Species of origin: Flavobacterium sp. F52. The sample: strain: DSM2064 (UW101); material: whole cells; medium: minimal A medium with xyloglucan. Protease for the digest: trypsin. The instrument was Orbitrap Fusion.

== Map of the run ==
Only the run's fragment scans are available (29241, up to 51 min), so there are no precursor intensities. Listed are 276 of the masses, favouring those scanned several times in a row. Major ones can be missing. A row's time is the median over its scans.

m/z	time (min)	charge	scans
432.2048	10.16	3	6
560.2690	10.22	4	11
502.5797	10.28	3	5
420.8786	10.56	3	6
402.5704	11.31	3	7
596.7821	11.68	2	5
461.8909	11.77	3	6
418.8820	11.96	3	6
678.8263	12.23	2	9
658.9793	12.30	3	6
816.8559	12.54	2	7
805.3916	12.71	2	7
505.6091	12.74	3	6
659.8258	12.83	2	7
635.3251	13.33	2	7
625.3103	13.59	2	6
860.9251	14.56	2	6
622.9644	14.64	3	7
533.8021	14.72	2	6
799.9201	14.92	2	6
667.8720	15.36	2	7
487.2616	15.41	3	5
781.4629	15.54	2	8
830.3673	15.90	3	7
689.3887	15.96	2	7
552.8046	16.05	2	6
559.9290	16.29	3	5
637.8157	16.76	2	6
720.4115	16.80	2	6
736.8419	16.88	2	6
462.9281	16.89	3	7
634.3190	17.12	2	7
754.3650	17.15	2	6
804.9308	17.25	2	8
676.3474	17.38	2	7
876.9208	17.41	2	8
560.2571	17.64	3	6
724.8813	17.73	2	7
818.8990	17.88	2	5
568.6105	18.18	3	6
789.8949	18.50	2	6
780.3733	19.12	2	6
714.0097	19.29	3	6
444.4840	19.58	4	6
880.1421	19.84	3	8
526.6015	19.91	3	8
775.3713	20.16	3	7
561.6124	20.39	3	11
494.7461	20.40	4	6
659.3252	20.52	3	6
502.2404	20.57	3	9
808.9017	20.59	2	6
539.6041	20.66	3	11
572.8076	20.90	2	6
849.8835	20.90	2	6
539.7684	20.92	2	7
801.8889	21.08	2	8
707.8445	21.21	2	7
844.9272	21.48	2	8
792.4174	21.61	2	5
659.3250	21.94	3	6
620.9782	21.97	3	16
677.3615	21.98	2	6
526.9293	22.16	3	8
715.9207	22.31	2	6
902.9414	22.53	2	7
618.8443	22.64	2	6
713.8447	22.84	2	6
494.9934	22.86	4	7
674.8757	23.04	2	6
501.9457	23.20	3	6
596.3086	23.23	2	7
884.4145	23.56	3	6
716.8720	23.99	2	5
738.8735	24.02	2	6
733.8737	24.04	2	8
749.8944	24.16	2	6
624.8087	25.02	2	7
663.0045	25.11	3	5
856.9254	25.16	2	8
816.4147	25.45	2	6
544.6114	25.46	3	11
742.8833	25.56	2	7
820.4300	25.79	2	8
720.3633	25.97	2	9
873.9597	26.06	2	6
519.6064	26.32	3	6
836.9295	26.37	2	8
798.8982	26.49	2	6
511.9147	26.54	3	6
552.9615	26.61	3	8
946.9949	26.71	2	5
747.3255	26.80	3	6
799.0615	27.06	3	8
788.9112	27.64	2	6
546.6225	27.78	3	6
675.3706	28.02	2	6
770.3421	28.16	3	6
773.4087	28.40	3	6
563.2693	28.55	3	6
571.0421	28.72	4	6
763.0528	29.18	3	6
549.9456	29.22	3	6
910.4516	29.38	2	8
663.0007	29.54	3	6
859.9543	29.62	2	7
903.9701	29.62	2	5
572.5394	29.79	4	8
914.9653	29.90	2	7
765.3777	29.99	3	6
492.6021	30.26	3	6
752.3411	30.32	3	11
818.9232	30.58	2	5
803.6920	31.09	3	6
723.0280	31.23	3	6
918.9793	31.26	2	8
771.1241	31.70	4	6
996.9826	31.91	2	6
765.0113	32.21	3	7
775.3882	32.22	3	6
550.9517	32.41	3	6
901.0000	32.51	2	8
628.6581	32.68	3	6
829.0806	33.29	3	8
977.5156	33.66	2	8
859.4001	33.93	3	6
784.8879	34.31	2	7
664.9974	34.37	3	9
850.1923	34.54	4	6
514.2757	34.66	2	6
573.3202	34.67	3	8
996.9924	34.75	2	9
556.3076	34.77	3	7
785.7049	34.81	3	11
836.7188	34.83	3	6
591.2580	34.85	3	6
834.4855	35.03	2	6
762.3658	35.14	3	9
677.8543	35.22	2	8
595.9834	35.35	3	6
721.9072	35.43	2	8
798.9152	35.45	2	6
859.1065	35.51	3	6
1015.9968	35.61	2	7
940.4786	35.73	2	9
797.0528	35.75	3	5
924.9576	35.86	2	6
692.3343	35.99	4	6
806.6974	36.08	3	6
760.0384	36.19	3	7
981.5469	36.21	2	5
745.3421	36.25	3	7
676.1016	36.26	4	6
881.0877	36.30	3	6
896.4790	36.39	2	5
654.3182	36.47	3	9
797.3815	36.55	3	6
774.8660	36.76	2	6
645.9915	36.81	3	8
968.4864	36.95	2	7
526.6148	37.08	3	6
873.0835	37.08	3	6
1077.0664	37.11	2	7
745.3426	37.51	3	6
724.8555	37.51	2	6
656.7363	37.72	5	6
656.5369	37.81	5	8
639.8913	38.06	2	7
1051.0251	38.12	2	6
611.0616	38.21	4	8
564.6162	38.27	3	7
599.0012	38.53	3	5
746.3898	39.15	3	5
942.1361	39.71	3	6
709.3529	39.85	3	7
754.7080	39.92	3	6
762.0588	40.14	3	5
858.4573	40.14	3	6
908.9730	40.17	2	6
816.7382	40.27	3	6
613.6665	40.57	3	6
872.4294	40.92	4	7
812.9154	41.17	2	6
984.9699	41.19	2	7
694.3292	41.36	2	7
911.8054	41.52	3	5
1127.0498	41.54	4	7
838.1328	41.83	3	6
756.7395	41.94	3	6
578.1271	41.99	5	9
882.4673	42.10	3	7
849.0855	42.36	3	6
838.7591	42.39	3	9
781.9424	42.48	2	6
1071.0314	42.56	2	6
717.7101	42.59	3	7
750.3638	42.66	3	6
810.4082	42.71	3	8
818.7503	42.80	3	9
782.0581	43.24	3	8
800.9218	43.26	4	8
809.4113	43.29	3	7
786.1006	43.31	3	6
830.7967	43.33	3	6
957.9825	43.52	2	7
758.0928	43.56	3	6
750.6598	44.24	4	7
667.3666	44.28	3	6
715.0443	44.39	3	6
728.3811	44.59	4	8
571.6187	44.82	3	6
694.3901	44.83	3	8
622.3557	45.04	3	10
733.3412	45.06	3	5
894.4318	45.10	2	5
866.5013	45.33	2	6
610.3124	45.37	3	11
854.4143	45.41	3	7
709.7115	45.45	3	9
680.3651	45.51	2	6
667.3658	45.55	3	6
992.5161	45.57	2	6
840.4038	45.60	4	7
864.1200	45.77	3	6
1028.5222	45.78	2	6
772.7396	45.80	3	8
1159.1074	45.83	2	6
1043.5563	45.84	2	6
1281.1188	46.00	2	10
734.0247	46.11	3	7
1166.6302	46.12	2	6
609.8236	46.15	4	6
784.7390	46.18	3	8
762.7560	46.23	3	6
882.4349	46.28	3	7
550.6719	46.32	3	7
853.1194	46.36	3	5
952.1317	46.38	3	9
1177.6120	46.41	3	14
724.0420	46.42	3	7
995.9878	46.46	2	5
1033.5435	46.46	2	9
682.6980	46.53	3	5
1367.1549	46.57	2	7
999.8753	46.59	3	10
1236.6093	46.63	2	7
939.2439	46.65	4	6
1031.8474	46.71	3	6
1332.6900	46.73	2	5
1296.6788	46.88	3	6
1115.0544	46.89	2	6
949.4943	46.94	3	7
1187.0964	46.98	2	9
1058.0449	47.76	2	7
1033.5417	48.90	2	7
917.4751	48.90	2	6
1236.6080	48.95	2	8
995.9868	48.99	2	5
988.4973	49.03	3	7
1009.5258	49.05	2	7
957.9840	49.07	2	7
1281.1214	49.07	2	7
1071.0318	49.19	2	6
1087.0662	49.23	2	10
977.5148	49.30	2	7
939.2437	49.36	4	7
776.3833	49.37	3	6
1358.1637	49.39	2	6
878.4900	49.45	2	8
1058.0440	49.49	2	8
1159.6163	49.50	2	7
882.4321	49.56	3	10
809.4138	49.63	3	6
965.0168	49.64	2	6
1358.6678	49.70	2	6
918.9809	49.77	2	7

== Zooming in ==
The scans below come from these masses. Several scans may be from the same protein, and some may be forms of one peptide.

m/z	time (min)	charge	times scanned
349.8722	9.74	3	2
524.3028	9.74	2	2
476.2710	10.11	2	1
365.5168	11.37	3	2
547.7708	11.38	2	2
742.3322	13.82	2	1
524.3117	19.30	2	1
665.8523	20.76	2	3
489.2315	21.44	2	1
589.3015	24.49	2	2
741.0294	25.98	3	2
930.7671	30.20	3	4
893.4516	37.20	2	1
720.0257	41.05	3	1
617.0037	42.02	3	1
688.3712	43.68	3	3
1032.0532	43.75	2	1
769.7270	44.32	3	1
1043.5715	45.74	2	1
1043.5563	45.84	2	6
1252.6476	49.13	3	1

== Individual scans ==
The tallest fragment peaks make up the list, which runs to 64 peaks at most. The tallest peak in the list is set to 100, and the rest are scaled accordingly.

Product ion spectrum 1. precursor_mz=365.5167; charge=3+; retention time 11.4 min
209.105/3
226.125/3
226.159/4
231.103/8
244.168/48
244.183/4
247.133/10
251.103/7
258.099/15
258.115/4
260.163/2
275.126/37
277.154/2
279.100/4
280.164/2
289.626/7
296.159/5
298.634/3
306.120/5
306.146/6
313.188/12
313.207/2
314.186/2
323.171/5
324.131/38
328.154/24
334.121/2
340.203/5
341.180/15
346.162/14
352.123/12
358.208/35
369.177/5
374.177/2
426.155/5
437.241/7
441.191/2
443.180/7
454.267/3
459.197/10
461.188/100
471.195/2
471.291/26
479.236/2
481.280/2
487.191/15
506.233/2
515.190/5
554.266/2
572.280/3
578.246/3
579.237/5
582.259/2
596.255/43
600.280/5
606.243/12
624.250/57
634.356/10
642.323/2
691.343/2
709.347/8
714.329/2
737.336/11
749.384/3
Likeliest peptide: HHADYLNPK
ID confidence: confident, 99%
Assignments:
244.168 y2
358.208 y3
471.291 y4
634.356 y5
749.384 y6
479.236 y8²⁺
275.126 b2
346.162 b3
461.188 b4
231.103 b4²⁺
624.250 b5
737.336 b6
369.177 b6²⁺
341.180 y3-NH3
454.267 y4-NH3
328.154 b3-H2O
443.180 b4-H2O
606.243 b5-H2O
247.133 a2
596.255 a5
209.105 internal HA
277.154 internal YL
324.131 internal HAD
487.191 internal HADY

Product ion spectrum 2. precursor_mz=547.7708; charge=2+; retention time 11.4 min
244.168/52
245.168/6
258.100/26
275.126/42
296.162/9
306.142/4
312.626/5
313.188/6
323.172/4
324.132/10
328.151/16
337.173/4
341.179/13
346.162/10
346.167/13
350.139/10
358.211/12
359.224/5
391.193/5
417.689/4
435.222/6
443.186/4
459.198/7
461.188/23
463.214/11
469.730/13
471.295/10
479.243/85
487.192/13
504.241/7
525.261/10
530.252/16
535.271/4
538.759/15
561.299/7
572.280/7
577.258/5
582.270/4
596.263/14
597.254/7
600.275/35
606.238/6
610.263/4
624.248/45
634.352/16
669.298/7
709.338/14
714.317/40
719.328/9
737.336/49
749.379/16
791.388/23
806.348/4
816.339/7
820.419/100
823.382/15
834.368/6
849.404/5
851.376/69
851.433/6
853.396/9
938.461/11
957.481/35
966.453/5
The same neutral mass as scan 1, in a different charge state and at about the same time. Shared peaks include that scan's b5, b6, y2, y3, y4, y5, y6 and y8²⁺.
Likeliest peptide: HHADYLNPK
ID confidence: confident, 99%
Assignments:
244.168 y2
358.211 y3
471.295 y4
634.352 y5
749.379 y6
820.419 y7
957.481 y8
479.243 y8²⁺
275.126 b2
346.162 b3
461.188 b4
624.248 b5
312.626 b5²⁺
737.336 b6
851.376 b7
341.179 y3-NH3
328.151 b3-H2O
443.186 b4-H2O
606.238 b5-H2O
719.328 b6-H2O
834.368 b7-NH3
709.338 a6
823.382 a7
538.759 p-H2O²⁺
324.132 internal HAD
487.192 internal HADY
Another precursor seems to contribute: ASFTEEKER, 2+, precursor 548.77. Ions: b3 306.142, y4 561.299, y6 791.388, y7 938.461

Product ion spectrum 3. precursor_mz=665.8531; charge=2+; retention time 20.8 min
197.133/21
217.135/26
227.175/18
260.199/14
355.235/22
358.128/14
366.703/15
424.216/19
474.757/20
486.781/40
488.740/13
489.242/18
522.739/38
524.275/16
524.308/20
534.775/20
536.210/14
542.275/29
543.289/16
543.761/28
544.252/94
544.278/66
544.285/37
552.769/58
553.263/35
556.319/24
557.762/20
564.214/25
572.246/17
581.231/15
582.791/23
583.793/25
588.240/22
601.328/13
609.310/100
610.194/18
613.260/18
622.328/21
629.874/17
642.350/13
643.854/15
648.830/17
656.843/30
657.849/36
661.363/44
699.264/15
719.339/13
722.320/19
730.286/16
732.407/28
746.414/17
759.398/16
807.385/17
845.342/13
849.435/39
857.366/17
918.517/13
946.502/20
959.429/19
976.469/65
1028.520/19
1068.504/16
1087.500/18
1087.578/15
Likeliest peptide: LLQEDAHYTLK
ID confidence: confident, 99%
Assignments:
260.199 y2
524.308 y4
661.363 y5
732.407 y6
366.703 y6²⁺
424.216 y7²⁺
976.469 y8
488.740 y8²⁺
552.769 y9²⁺
609.310 y10²⁺
227.175 b2
355.235 b3
807.385 b7
959.429 y8-NH3
1087.500 y9-NH3
543.761 y9-H2O²⁺
544.252 y9-NH3²⁺
583.793 b10-H2O²⁺
656.843 p-H2O²⁺

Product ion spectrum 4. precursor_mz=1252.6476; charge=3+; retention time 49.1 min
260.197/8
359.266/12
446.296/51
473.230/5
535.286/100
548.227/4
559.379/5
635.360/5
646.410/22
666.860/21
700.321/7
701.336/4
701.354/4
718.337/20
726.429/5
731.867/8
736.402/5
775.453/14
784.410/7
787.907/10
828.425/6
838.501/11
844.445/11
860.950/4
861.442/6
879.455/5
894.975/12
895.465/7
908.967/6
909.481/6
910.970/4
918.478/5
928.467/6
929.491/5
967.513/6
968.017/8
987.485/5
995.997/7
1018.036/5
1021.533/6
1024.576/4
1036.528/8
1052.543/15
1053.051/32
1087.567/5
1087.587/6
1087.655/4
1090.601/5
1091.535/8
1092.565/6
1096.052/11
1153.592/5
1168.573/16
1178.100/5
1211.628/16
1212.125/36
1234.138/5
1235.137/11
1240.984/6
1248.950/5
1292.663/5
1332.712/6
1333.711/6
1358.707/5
Likeliest peptide: not identified
A peptide near this m/z would explain some peaks: GVGSTAGSTPLYVVDGILTSDISYLSNSDIESISVLK, 3+, precursor 1253.31. Ions: y2 260.197, y3 359.266, y4 446.296, y5 559.379, y6 646.410, b9 718.337, y7 775.453, b11 928.467, y10 1090.601, b12 1091.535

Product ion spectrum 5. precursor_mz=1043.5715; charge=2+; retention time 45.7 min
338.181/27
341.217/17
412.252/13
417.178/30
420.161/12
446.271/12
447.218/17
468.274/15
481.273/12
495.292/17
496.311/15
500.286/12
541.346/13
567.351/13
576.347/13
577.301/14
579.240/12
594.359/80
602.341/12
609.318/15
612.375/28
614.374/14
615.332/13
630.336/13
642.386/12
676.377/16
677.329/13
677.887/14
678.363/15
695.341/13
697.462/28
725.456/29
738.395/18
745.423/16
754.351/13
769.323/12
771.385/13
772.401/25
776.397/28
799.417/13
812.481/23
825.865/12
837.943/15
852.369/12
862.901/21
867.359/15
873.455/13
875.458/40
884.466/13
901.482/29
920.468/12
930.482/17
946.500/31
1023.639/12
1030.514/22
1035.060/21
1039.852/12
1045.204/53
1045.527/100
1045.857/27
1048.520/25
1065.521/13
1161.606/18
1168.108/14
Likeliest peptide: LGGLATVLSNLYIYQAAYR
ID confidence: fairly confident, 90%
Assignments:
338.181 y2
771.385 y6
884.466 y7
837.943 y14²⁺
873.455 y15²⁺
341.217 b4
412.252 b5
612.375 b7
725.456 b8
812.481 b9
754.351 y6-NH3
1030.514 y8-NH3
495.292 b6-H2O
594.359 b7-H2O
697.462 a8
1035.060 p-NH3²⁺

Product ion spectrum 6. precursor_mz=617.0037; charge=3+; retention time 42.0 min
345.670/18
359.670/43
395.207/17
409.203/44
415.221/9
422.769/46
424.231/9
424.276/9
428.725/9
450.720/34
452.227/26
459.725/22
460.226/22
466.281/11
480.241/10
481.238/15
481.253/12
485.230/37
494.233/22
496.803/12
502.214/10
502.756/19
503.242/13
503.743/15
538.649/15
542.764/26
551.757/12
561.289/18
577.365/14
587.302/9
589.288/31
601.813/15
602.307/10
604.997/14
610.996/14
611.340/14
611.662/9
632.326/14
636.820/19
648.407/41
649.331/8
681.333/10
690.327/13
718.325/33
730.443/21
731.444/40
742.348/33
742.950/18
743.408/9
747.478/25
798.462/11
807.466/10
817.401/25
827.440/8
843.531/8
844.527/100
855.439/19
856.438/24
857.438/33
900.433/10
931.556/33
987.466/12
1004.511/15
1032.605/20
Likeliest peptide: no confident match

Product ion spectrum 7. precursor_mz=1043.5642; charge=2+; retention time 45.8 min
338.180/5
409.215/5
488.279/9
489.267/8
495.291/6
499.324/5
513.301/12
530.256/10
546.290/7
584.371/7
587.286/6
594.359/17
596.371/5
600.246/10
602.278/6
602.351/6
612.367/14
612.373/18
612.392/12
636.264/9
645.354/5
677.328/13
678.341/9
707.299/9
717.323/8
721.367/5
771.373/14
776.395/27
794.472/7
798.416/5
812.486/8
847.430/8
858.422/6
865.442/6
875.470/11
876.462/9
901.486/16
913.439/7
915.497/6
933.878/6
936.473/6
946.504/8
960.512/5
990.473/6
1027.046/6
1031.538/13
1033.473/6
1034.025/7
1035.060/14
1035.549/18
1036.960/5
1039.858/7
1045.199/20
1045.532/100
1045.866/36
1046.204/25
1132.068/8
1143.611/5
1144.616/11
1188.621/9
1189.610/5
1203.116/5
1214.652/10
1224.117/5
The same precursor as scan 5 and at about the same time. Shared peaks include scan 5's b7, b9, y2 and y6.
Likeliest peptide: LGGLATVLSNLYIYQAAYR
ID confidence: fairly confident, 90%
Assignments:
338.180 y2
409.215 y3
771.373 y6
513.301 b6
612.373 b7
812.486 b9
495.291 b6-H2O
594.359 b7-H2O
794.472 b9-H2O
584.371 a7
1035.060 p-NH3²⁺

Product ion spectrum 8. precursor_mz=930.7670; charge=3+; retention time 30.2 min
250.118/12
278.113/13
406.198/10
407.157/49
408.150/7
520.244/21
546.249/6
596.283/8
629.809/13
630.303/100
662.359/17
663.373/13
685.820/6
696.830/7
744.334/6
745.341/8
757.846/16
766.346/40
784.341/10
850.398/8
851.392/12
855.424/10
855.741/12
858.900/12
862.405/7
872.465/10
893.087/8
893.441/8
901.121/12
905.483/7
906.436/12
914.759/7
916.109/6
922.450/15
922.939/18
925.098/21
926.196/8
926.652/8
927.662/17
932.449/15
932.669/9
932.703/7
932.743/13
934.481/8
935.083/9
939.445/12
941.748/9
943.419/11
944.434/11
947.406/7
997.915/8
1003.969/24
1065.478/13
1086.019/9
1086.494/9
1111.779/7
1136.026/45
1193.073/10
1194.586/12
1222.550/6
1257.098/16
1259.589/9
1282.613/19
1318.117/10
Likeliest peptide: DRNHASIFM(+15.99)WSIGNEIPEQWSEK
ID confidence: doubtful, 35%
Could also be: NYEITYYKPETEPANANEPNYIR as its M+1 isotope [doubtful, 25%]
Assignments (best match):
1259.589 y10
630.303 y10²⁺
766.346 b13²⁺
944.434 b16²⁺
757.846 b13-NH3²⁺
925.098 p-NH3³⁺

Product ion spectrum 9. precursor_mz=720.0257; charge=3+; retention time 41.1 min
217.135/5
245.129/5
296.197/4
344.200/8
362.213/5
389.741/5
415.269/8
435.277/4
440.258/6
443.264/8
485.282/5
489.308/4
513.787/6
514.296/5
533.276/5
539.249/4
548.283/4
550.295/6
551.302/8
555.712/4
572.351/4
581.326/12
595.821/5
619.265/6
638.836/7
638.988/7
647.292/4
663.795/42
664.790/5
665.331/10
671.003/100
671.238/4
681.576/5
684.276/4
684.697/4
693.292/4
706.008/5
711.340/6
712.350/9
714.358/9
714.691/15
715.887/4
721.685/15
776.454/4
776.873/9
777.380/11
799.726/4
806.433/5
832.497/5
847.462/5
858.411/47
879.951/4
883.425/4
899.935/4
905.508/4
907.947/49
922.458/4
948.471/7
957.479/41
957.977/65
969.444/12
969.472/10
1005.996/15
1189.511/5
Likeliest peptide: FPVVYLLHGYSGNYGSWAK
ID confidence: confident, 99%
Assignments:
548.283 y5
711.340 y6
969.444 y9
1189.511 y11
663.795 y12²⁺
776.873 y14²⁺
858.411 y15²⁺
907.947 y16²⁺
957.479 y17²⁺
1005.996 y18²⁺
671.003 y18³⁺
245.129 b2
344.200 b3
443.264 b4
832.497 b7
485.282 b8²⁺
513.787 b9²⁺
638.836 b11²⁺
948.471 y17-H2O²⁺
217.135 a2
415.269 a4
714.358 p-NH3³⁺
296.197 internal PVV
489.308 internal VYLL
714.691 p-NH3³⁺ iso1
777.380 y14²⁺ iso1
957.977 y17²⁺ iso1

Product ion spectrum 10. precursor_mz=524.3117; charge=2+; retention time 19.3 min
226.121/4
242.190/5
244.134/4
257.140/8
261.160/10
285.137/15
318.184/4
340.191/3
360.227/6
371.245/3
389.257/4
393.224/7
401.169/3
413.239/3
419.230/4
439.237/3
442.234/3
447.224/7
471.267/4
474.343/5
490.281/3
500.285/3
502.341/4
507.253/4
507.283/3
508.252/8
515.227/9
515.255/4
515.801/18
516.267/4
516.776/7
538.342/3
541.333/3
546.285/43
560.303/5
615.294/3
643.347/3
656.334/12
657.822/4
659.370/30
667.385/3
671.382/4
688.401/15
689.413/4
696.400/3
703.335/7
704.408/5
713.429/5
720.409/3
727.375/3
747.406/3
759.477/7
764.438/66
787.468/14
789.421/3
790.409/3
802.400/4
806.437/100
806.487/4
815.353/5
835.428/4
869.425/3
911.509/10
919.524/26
Likeliest peptide: KIFLGEVNK
ID confidence: confident, 99%
Assignments:
261.160 y2
360.227 y3
546.285 y5
659.370 y6
806.437 y7
919.524 y8
242.190 b2
389.257 b3
502.341 b4
688.401 b6
787.468 b7
789.421 y7-NH3
371.245 b3-H2O
671.382 b6-NH3
474.343 a4
759.477 a7
515.801 p-NH3²⁺
447.224 internal FLGE

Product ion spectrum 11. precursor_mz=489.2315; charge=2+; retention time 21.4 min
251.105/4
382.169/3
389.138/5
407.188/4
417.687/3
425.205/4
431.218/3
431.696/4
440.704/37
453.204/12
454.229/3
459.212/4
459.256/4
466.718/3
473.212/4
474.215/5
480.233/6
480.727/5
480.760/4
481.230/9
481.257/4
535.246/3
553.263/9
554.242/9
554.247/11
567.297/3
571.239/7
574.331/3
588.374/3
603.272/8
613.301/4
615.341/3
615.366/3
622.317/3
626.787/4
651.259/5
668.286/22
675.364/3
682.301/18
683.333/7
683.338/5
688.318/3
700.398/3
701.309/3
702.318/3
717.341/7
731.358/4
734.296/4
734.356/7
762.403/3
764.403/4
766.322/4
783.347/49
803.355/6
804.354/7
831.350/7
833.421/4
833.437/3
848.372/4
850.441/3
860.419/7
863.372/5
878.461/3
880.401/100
Likeliest peptide: LYFEDYK
ID confidence: fairly confident, 90%
Assignments:
425.205 y3
554.247 y4
701.309 y5
553.263 b4
668.286 b5
831.350 b6
407.188 y3-H2O
535.246 b4-H2O
803.355 a6
480.233 p-H2O²⁺
480.727 p-NH3²⁺

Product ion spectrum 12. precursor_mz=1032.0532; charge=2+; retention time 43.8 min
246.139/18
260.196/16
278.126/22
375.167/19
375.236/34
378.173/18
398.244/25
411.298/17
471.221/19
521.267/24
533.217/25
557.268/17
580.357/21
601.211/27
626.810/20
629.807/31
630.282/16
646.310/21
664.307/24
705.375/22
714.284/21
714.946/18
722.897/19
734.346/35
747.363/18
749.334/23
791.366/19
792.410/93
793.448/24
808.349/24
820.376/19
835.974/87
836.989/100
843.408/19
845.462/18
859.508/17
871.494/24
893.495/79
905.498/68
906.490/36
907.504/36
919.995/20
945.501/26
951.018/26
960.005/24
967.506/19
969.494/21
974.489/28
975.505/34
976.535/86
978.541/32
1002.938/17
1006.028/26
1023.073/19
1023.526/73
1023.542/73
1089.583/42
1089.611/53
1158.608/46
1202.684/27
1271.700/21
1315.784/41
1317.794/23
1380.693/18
Likeliest peptide: YNN(+0.98)GANLLLLAISSDKDLK
ID confidence: fairly confident, 95%
Assignments:
260.196 y2
705.375 y6
792.410 y7
905.498 y8
976.535 y9
1089.611 y10
1202.684 y11
1315.784 y12
714.946 y13²⁺
835.974 y16²⁺
893.495 y17²⁺
974.489 b9
1158.608 b11
1271.700 b12
843.408 b8-H2O
1023.542 p-NH3²⁺
411.298 internal LLLA

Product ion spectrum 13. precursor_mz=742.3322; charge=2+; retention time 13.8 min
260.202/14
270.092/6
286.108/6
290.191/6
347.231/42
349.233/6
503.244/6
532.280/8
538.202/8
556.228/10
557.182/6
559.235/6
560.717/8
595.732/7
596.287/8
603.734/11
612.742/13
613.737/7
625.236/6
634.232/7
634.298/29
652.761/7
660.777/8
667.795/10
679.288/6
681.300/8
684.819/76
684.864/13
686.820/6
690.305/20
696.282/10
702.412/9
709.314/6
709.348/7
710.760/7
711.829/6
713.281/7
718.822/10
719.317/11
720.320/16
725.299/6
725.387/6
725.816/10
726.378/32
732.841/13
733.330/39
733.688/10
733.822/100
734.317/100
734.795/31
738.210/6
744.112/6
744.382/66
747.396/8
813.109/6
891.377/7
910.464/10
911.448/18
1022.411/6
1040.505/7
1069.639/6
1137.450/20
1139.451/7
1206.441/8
Likeliest peptide: DTNNEYREDSLK
ID confidence: confident, 99%
Assignments:
260.202 y2
347.231 y3
747.396 y6
910.464 y7
634.298 y10²⁺
684.819 y11²⁺
1022.411 b8
1137.450 b9
612.742 b10²⁺
557.182 b5-NH3
560.717 b9-NH3²⁺
603.734 b10-H2O²⁺
660.777 b11-NH3²⁺
733.330 p-H2O²⁺
733.822 p-NH3²⁺

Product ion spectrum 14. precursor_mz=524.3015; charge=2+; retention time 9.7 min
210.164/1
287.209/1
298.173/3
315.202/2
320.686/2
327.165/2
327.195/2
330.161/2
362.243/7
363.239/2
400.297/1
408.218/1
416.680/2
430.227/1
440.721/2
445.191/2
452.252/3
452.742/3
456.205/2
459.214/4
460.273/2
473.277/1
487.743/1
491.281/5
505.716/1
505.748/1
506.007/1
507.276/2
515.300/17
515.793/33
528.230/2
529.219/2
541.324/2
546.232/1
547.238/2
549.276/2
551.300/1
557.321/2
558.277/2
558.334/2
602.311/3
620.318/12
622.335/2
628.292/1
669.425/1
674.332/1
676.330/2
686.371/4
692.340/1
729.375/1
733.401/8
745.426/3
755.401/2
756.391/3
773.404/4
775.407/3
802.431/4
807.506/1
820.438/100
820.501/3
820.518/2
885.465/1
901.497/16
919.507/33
Likeliest peptide: KVSIEESKK
ID confidence: fairly confident, 90%
Assignments:
362.243 y3
491.281 y4
620.318 y5
733.401 y6
820.438 y7
919.507 y8
315.202 b3
557.321 b5
686.371 b6
773.404 b7
901.497 b8
473.277 y4-H2O
602.311 y5-H2O
802.431 y7-H2O
298.173 b3-NH3
755.401 b7-H2O
287.209 a3
515.300 p-H2O²⁺
515.793 p-NH3²⁺

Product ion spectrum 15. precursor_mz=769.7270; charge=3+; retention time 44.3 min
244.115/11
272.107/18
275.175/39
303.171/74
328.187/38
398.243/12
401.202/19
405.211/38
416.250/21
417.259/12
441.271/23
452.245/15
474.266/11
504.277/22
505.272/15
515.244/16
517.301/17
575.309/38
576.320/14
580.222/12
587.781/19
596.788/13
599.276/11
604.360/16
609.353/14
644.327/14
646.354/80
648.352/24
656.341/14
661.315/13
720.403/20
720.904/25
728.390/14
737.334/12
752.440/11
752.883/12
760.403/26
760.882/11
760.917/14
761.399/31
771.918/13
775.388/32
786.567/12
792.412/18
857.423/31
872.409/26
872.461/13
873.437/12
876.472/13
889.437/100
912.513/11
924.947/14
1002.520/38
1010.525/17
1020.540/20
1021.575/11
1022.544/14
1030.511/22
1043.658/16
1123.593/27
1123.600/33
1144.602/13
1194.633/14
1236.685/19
Likeliest peptide: VDLLDATEYATILNEAAVNSGK
ID confidence: confident, 99%
Assignments:
405.211 y4
504.277 y5
575.309 y6
646.354 y7
775.388 y8
889.437 y9
1002.520 y10
328.187 b3
441.271 b4
728.390 b7
857.423 b8
872.409 y9-NH3
924.947 y18-H2O²⁺
401.202 internal LDAT

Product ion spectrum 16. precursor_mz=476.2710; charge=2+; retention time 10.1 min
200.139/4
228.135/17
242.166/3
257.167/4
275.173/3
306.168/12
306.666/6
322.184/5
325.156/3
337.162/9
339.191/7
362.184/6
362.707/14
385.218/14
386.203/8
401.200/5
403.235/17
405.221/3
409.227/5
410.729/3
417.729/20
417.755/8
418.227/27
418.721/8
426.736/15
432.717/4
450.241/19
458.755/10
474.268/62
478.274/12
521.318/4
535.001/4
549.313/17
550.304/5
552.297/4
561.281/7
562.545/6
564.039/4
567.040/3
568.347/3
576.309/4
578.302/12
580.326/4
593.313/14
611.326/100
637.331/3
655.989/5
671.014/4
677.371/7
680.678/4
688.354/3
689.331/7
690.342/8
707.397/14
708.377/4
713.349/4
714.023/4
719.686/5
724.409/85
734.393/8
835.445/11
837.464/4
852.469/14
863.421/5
Likeliest peptide: VQIHAQQK
ID confidence: confident, 99%
Assignments:
275.173 y2
403.235 y3
474.268 y4
611.326 y5
306.168 y5²⁺
724.409 y6
362.707 y6²⁺
852.469 y7
426.736 y7²⁺
228.135 b2
478.274 b4
549.313 b5
677.371 b6
339.191 b6²⁺
385.218 y3-H2O
386.203 y3-NH3
707.397 y6-NH3
835.445 y7-NH3
418.227 y7-NH3²⁺
200.139 a2
521.318 a5
337.162 internal HAQ

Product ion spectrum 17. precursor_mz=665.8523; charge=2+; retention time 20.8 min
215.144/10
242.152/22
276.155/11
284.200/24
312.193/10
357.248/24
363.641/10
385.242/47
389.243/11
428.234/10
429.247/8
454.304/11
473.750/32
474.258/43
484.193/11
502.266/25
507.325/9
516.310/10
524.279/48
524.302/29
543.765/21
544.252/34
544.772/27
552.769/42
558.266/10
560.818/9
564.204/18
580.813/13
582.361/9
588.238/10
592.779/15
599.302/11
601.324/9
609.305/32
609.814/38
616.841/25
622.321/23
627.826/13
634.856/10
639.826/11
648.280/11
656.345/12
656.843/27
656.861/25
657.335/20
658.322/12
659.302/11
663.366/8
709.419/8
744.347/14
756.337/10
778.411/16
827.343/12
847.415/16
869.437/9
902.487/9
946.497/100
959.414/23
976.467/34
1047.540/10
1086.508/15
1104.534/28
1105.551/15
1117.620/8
The same precursor as scan 3 and at about the same time. Shared peaks include scan 3's y4, y8, y9²⁺ and y10²⁺.
Likeliest peptide: LLQEDAHYTLK
ID confidence: confident, 99%
Assignments:
524.302 y4
847.415 y7
976.467 y8
1104.534 y9
552.769 y9²⁺
609.305 y10²⁺
599.302 b5
1086.508 y9-H2O
543.765 y9-H2O²⁺
544.252 y9-NH3²⁺
656.843 p-H2O²⁺
657.335 p-NH3²⁺
Another precursor seems to contribute: VALTPAGVSEMKK, 2+, precursor 665.87. Ions: b4 385.242, y5 622.321, b8 709.419, y7 778.411, y9 946.497, y10 1047.540

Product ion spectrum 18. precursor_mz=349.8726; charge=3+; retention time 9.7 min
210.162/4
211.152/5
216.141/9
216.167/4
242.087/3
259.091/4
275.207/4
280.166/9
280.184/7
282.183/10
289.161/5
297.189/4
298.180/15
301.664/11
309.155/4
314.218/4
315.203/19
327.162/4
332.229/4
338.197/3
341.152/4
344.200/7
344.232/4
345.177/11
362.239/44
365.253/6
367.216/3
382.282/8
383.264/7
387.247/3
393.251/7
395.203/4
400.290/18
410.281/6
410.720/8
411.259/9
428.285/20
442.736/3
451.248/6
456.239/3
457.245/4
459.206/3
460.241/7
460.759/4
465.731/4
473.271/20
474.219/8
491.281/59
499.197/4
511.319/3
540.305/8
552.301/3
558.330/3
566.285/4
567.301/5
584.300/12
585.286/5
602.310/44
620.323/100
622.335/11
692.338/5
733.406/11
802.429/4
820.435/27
Same neutral mass as scan 14, at another charge and at about the same time. The peaks in common include that scan's b3, y3, y4, y5, y6 and y7.
Likeliest peptide: KVSIEESKK
ID confidence: confident, 99%
Assignments:
275.207 y2
362.239 y3
491.281 y4
620.323 y5
733.406 y6
820.435 y7
410.720 y7²⁺
315.203 b3
428.285 b4
451.248 b8²⁺
344.232 y3-H2O
473.271 y4-H2O
602.310 y5-H2O
802.429 y7-H2O
210.162 b2-H2O
297.189 b3-H2O
411.259 b4-NH3
540.305 b5-NH3
442.736 b8-NH3²⁺
400.290 a4
344.200 p-NH3³⁺
259.091 internal EE
345.177 internal ESK
459.206 internal SIEE
474.219 internal EESK

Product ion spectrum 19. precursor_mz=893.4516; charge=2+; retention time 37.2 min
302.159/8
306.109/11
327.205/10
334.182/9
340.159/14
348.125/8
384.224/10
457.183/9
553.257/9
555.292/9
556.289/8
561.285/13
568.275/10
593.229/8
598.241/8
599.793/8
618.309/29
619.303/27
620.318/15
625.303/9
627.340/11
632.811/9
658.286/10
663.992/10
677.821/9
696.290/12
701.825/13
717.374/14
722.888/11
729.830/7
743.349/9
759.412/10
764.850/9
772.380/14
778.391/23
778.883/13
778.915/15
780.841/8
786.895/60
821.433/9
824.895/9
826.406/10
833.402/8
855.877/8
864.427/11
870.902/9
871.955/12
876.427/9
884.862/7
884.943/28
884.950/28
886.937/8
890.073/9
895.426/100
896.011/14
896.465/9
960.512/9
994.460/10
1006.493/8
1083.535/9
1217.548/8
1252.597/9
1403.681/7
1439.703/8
Likeliest peptide: NVLGGNN(+0.98)GVGSVVGDLDAK
ID confidence: leaning, 80%
Could also be: NVLGGN(+0.98)NGVGSVVGDLDAK [doubtful, 5%]
Assignments (best match):
561.285 y5
618.309 y6
717.374 y7
960.512 y10
786.895 y17²⁺
327.205 b3
384.224 b4
555.292 b6
826.406 b9
778.391 y17-NH3²⁺
884.943 p-NH3²⁺

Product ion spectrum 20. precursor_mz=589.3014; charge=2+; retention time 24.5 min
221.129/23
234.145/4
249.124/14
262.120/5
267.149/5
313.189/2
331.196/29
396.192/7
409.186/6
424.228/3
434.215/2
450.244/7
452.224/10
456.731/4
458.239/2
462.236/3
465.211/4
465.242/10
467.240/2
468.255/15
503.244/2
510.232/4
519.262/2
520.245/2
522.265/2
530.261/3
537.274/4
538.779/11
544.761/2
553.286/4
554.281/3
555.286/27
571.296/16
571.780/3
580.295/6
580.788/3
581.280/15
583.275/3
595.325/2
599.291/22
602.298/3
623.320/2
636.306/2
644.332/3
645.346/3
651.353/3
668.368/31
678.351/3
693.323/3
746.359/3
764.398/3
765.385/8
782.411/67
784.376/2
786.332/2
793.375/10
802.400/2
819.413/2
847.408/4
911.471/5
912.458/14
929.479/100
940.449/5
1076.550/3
Likeliest peptide: TFFNLSHPSK
ID confidence: confident, 99%
Assignments:
234.145 y2
331.196 y3
468.255 y4
555.286 y5
668.368 y6
782.411 y7
929.479 y8
465.242 y8²⁺
1076.550 y9
538.779 y9²⁺
249.124 b2
396.192 b3
510.232 b4
623.320 b5
847.408 b7
313.189 y3-H2O
450.244 y4-H2O
537.274 y5-H2O
651.353 y6-NH3
764.398 y7-H2O
765.385 y7-NH3
911.471 y8-H2O
912.458 y8-NH3
456.731 y8-NH3²⁺
530.261 y9-NH3²⁺
693.323 b6-NH3
221.129 a2
595.325 a5
819.413 a7
580.295 p-H2O²⁺
580.788 p-NH3²⁺
262.120 internal FN
409.186 internal FFN
452.224 internal NLSH
462.236 internal FNLS

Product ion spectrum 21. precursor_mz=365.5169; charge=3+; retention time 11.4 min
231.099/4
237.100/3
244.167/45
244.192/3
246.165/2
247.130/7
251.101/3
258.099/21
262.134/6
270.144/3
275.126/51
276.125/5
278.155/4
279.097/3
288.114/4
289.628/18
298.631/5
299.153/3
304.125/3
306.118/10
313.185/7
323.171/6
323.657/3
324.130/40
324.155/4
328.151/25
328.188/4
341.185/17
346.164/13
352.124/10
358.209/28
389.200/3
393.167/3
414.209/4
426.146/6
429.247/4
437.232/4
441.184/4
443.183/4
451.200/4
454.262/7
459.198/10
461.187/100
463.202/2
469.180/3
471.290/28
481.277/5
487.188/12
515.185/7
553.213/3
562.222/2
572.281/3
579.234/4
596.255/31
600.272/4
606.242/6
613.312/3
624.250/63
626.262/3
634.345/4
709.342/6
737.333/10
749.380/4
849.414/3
Same precursor as scan 1 and at about the same time. Shared peaks include that scan's b4²⁺, b5, b6, y2, y3, y4, y5 and y6.
Likeliest peptide: HHADYLNPK
ID confidence: confident, 99%
Assignments:
244.167 y2
358.209 y3
471.290 y4
634.345 y5
749.380 y6
275.126 b2
346.164 b3
461.187 b4
231.099 b4²⁺
624.250 b5
737.333 b6
341.185 y3-NH3
454.262 y4-NH3
328.151 b3-H2O
443.183 b4-H2O
606.242 b5-H2O
247.130 a2
596.255 a5
709.342 a6
251.101 internal DY-CO
279.097 internal DY
324.130 internal HAD

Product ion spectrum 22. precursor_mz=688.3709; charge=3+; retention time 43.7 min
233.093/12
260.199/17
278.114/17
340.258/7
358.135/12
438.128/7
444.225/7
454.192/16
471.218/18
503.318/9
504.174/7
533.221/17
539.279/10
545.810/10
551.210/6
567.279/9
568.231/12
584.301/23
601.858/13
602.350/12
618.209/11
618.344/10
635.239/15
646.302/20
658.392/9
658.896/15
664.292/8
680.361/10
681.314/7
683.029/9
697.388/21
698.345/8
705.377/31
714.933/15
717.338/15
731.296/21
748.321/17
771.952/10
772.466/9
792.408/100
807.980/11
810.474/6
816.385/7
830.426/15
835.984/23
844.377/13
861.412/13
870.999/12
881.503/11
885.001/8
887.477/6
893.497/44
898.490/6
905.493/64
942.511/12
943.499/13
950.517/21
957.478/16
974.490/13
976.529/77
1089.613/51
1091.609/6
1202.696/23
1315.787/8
Same neutral mass as scan 12, in a different charge state and at about the same time. Shared peaks include scan 12's y8, y9, y10, y11, y12, y13²⁺, y16²⁺ and y17²⁺.
Likeliest peptide: YNN(+0.98)GANLLLLAISSDKDLK
ID confidence: confident, 99%
Assignments:
260.199 y2
503.318 y4
618.344 y5
705.377 y6
792.408 y7
905.493 y8
976.529 y9
1089.613 y10
1202.696 y11
601.858 y11²⁺
1315.787 y12
658.392 y12²⁺
714.933 y13²⁺
771.952 y14²⁺
835.984 y16²⁺
893.497 y17²⁺
950.517 y18²⁺
278.114 b2
635.239 b6
748.321 b7
861.412 b8
974.490 b9
887.477 y8-H2O
504.174 b5-NH3
618.209 b6-NH3
731.296 b7-NH3
844.377 b8-NH3
957.478 b9-NH3
340.258 internal LLL
358.135 internal NN(+0.98)GA
658.896 y12²⁺ iso1

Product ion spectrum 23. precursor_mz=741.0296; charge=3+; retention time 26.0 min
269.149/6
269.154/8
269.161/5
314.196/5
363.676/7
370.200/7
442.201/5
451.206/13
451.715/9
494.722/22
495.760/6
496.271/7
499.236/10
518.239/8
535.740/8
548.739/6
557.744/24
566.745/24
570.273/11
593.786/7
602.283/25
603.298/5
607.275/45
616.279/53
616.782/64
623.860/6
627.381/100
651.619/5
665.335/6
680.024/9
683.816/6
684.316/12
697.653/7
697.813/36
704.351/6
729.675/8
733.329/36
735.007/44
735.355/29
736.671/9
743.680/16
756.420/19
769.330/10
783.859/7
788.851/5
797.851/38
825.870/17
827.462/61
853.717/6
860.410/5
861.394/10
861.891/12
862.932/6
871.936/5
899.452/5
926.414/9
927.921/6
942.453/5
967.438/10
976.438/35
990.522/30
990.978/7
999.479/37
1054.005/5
Likeliest peptide: GGDLHHHFSGSVYAEPLLER
ID confidence: fairly confident, 90%
Assignments:
627.381 y5
314.196 y5²⁺
756.420 y6
827.462 y7
990.522 y8
495.760 y8²⁺
1054.005 y18²⁺
451.206 b8²⁺
494.722 b9²⁺
566.745 b11²⁺
616.279 b12²⁺
697.813 b13²⁺
733.329 b14²⁺
797.851 b15²⁺
370.200 y6-NH3²⁺
862.932 y15-NH3²⁺
442.201 b8-H2O²⁺
557.744 b11-H2O²⁺
607.275 b12-H2O²⁺
788.851 b15-H2O²⁺
735.355 p-NH3³⁺
616.782 b12²⁺ iso1

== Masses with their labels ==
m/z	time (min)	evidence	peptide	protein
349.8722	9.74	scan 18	KVSIEESKK	Histone H1-like protein Hc1 (A0A1G5JY70)
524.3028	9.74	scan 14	KVSIEESKK	Histone H1-like protein Hc1 (A0A1G5JY70)
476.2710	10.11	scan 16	VQIHAQQK	-
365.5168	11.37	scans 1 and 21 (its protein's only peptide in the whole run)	HHADYLNPK	L-2,4-diaminobutyrate decarboxylase (A0ABY0LIP7) (rests on one peptide)
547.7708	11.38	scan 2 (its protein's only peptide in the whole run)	HHADYLNPK	L-2,4-diaminobutyrate decarboxylase (A0ABY0LIP7) (rests on one peptide)
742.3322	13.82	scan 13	DTNNEYREDSLK	-
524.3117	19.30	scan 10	KIFLGEVNK	-
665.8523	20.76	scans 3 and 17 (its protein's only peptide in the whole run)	LLQEDAHYTLK	AsnC family transcriptional regulator (A0A1G5I4W9) (rests on one peptide)
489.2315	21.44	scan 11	LYFEDYK	-
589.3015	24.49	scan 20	TFFNLSHPSK	-
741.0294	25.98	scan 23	GGDLHHHFSGSVYAEPLLER	adenosine deaminase (A0ABY0LFR3)
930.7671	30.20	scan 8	DRNHASIFM(+15.99)WSIGNEIPEQWSEK (only a guess)	-
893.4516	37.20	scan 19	NVLGGNN(+0.98)GVGSVVGDLDAK (site uncertain)	-
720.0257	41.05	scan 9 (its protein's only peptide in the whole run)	FPVVYLLHGYSGNYGSWAK	Esterase (A0A444W4T2) (rests on one peptide)
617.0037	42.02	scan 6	not assigned	-
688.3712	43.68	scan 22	YNN(+0.98)GANLLLLAISSDKDLK	-
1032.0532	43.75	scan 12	YNN(+0.98)GANLLLLAISSDKDLK	-
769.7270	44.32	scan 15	VDLLDATEYATILNEAAVNSGK	-
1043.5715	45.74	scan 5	LGGLATVLSNLYIYQAAYR	-
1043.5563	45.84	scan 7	LGGLATVLSNLYIYQAAYR	-
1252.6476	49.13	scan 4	not assigned	-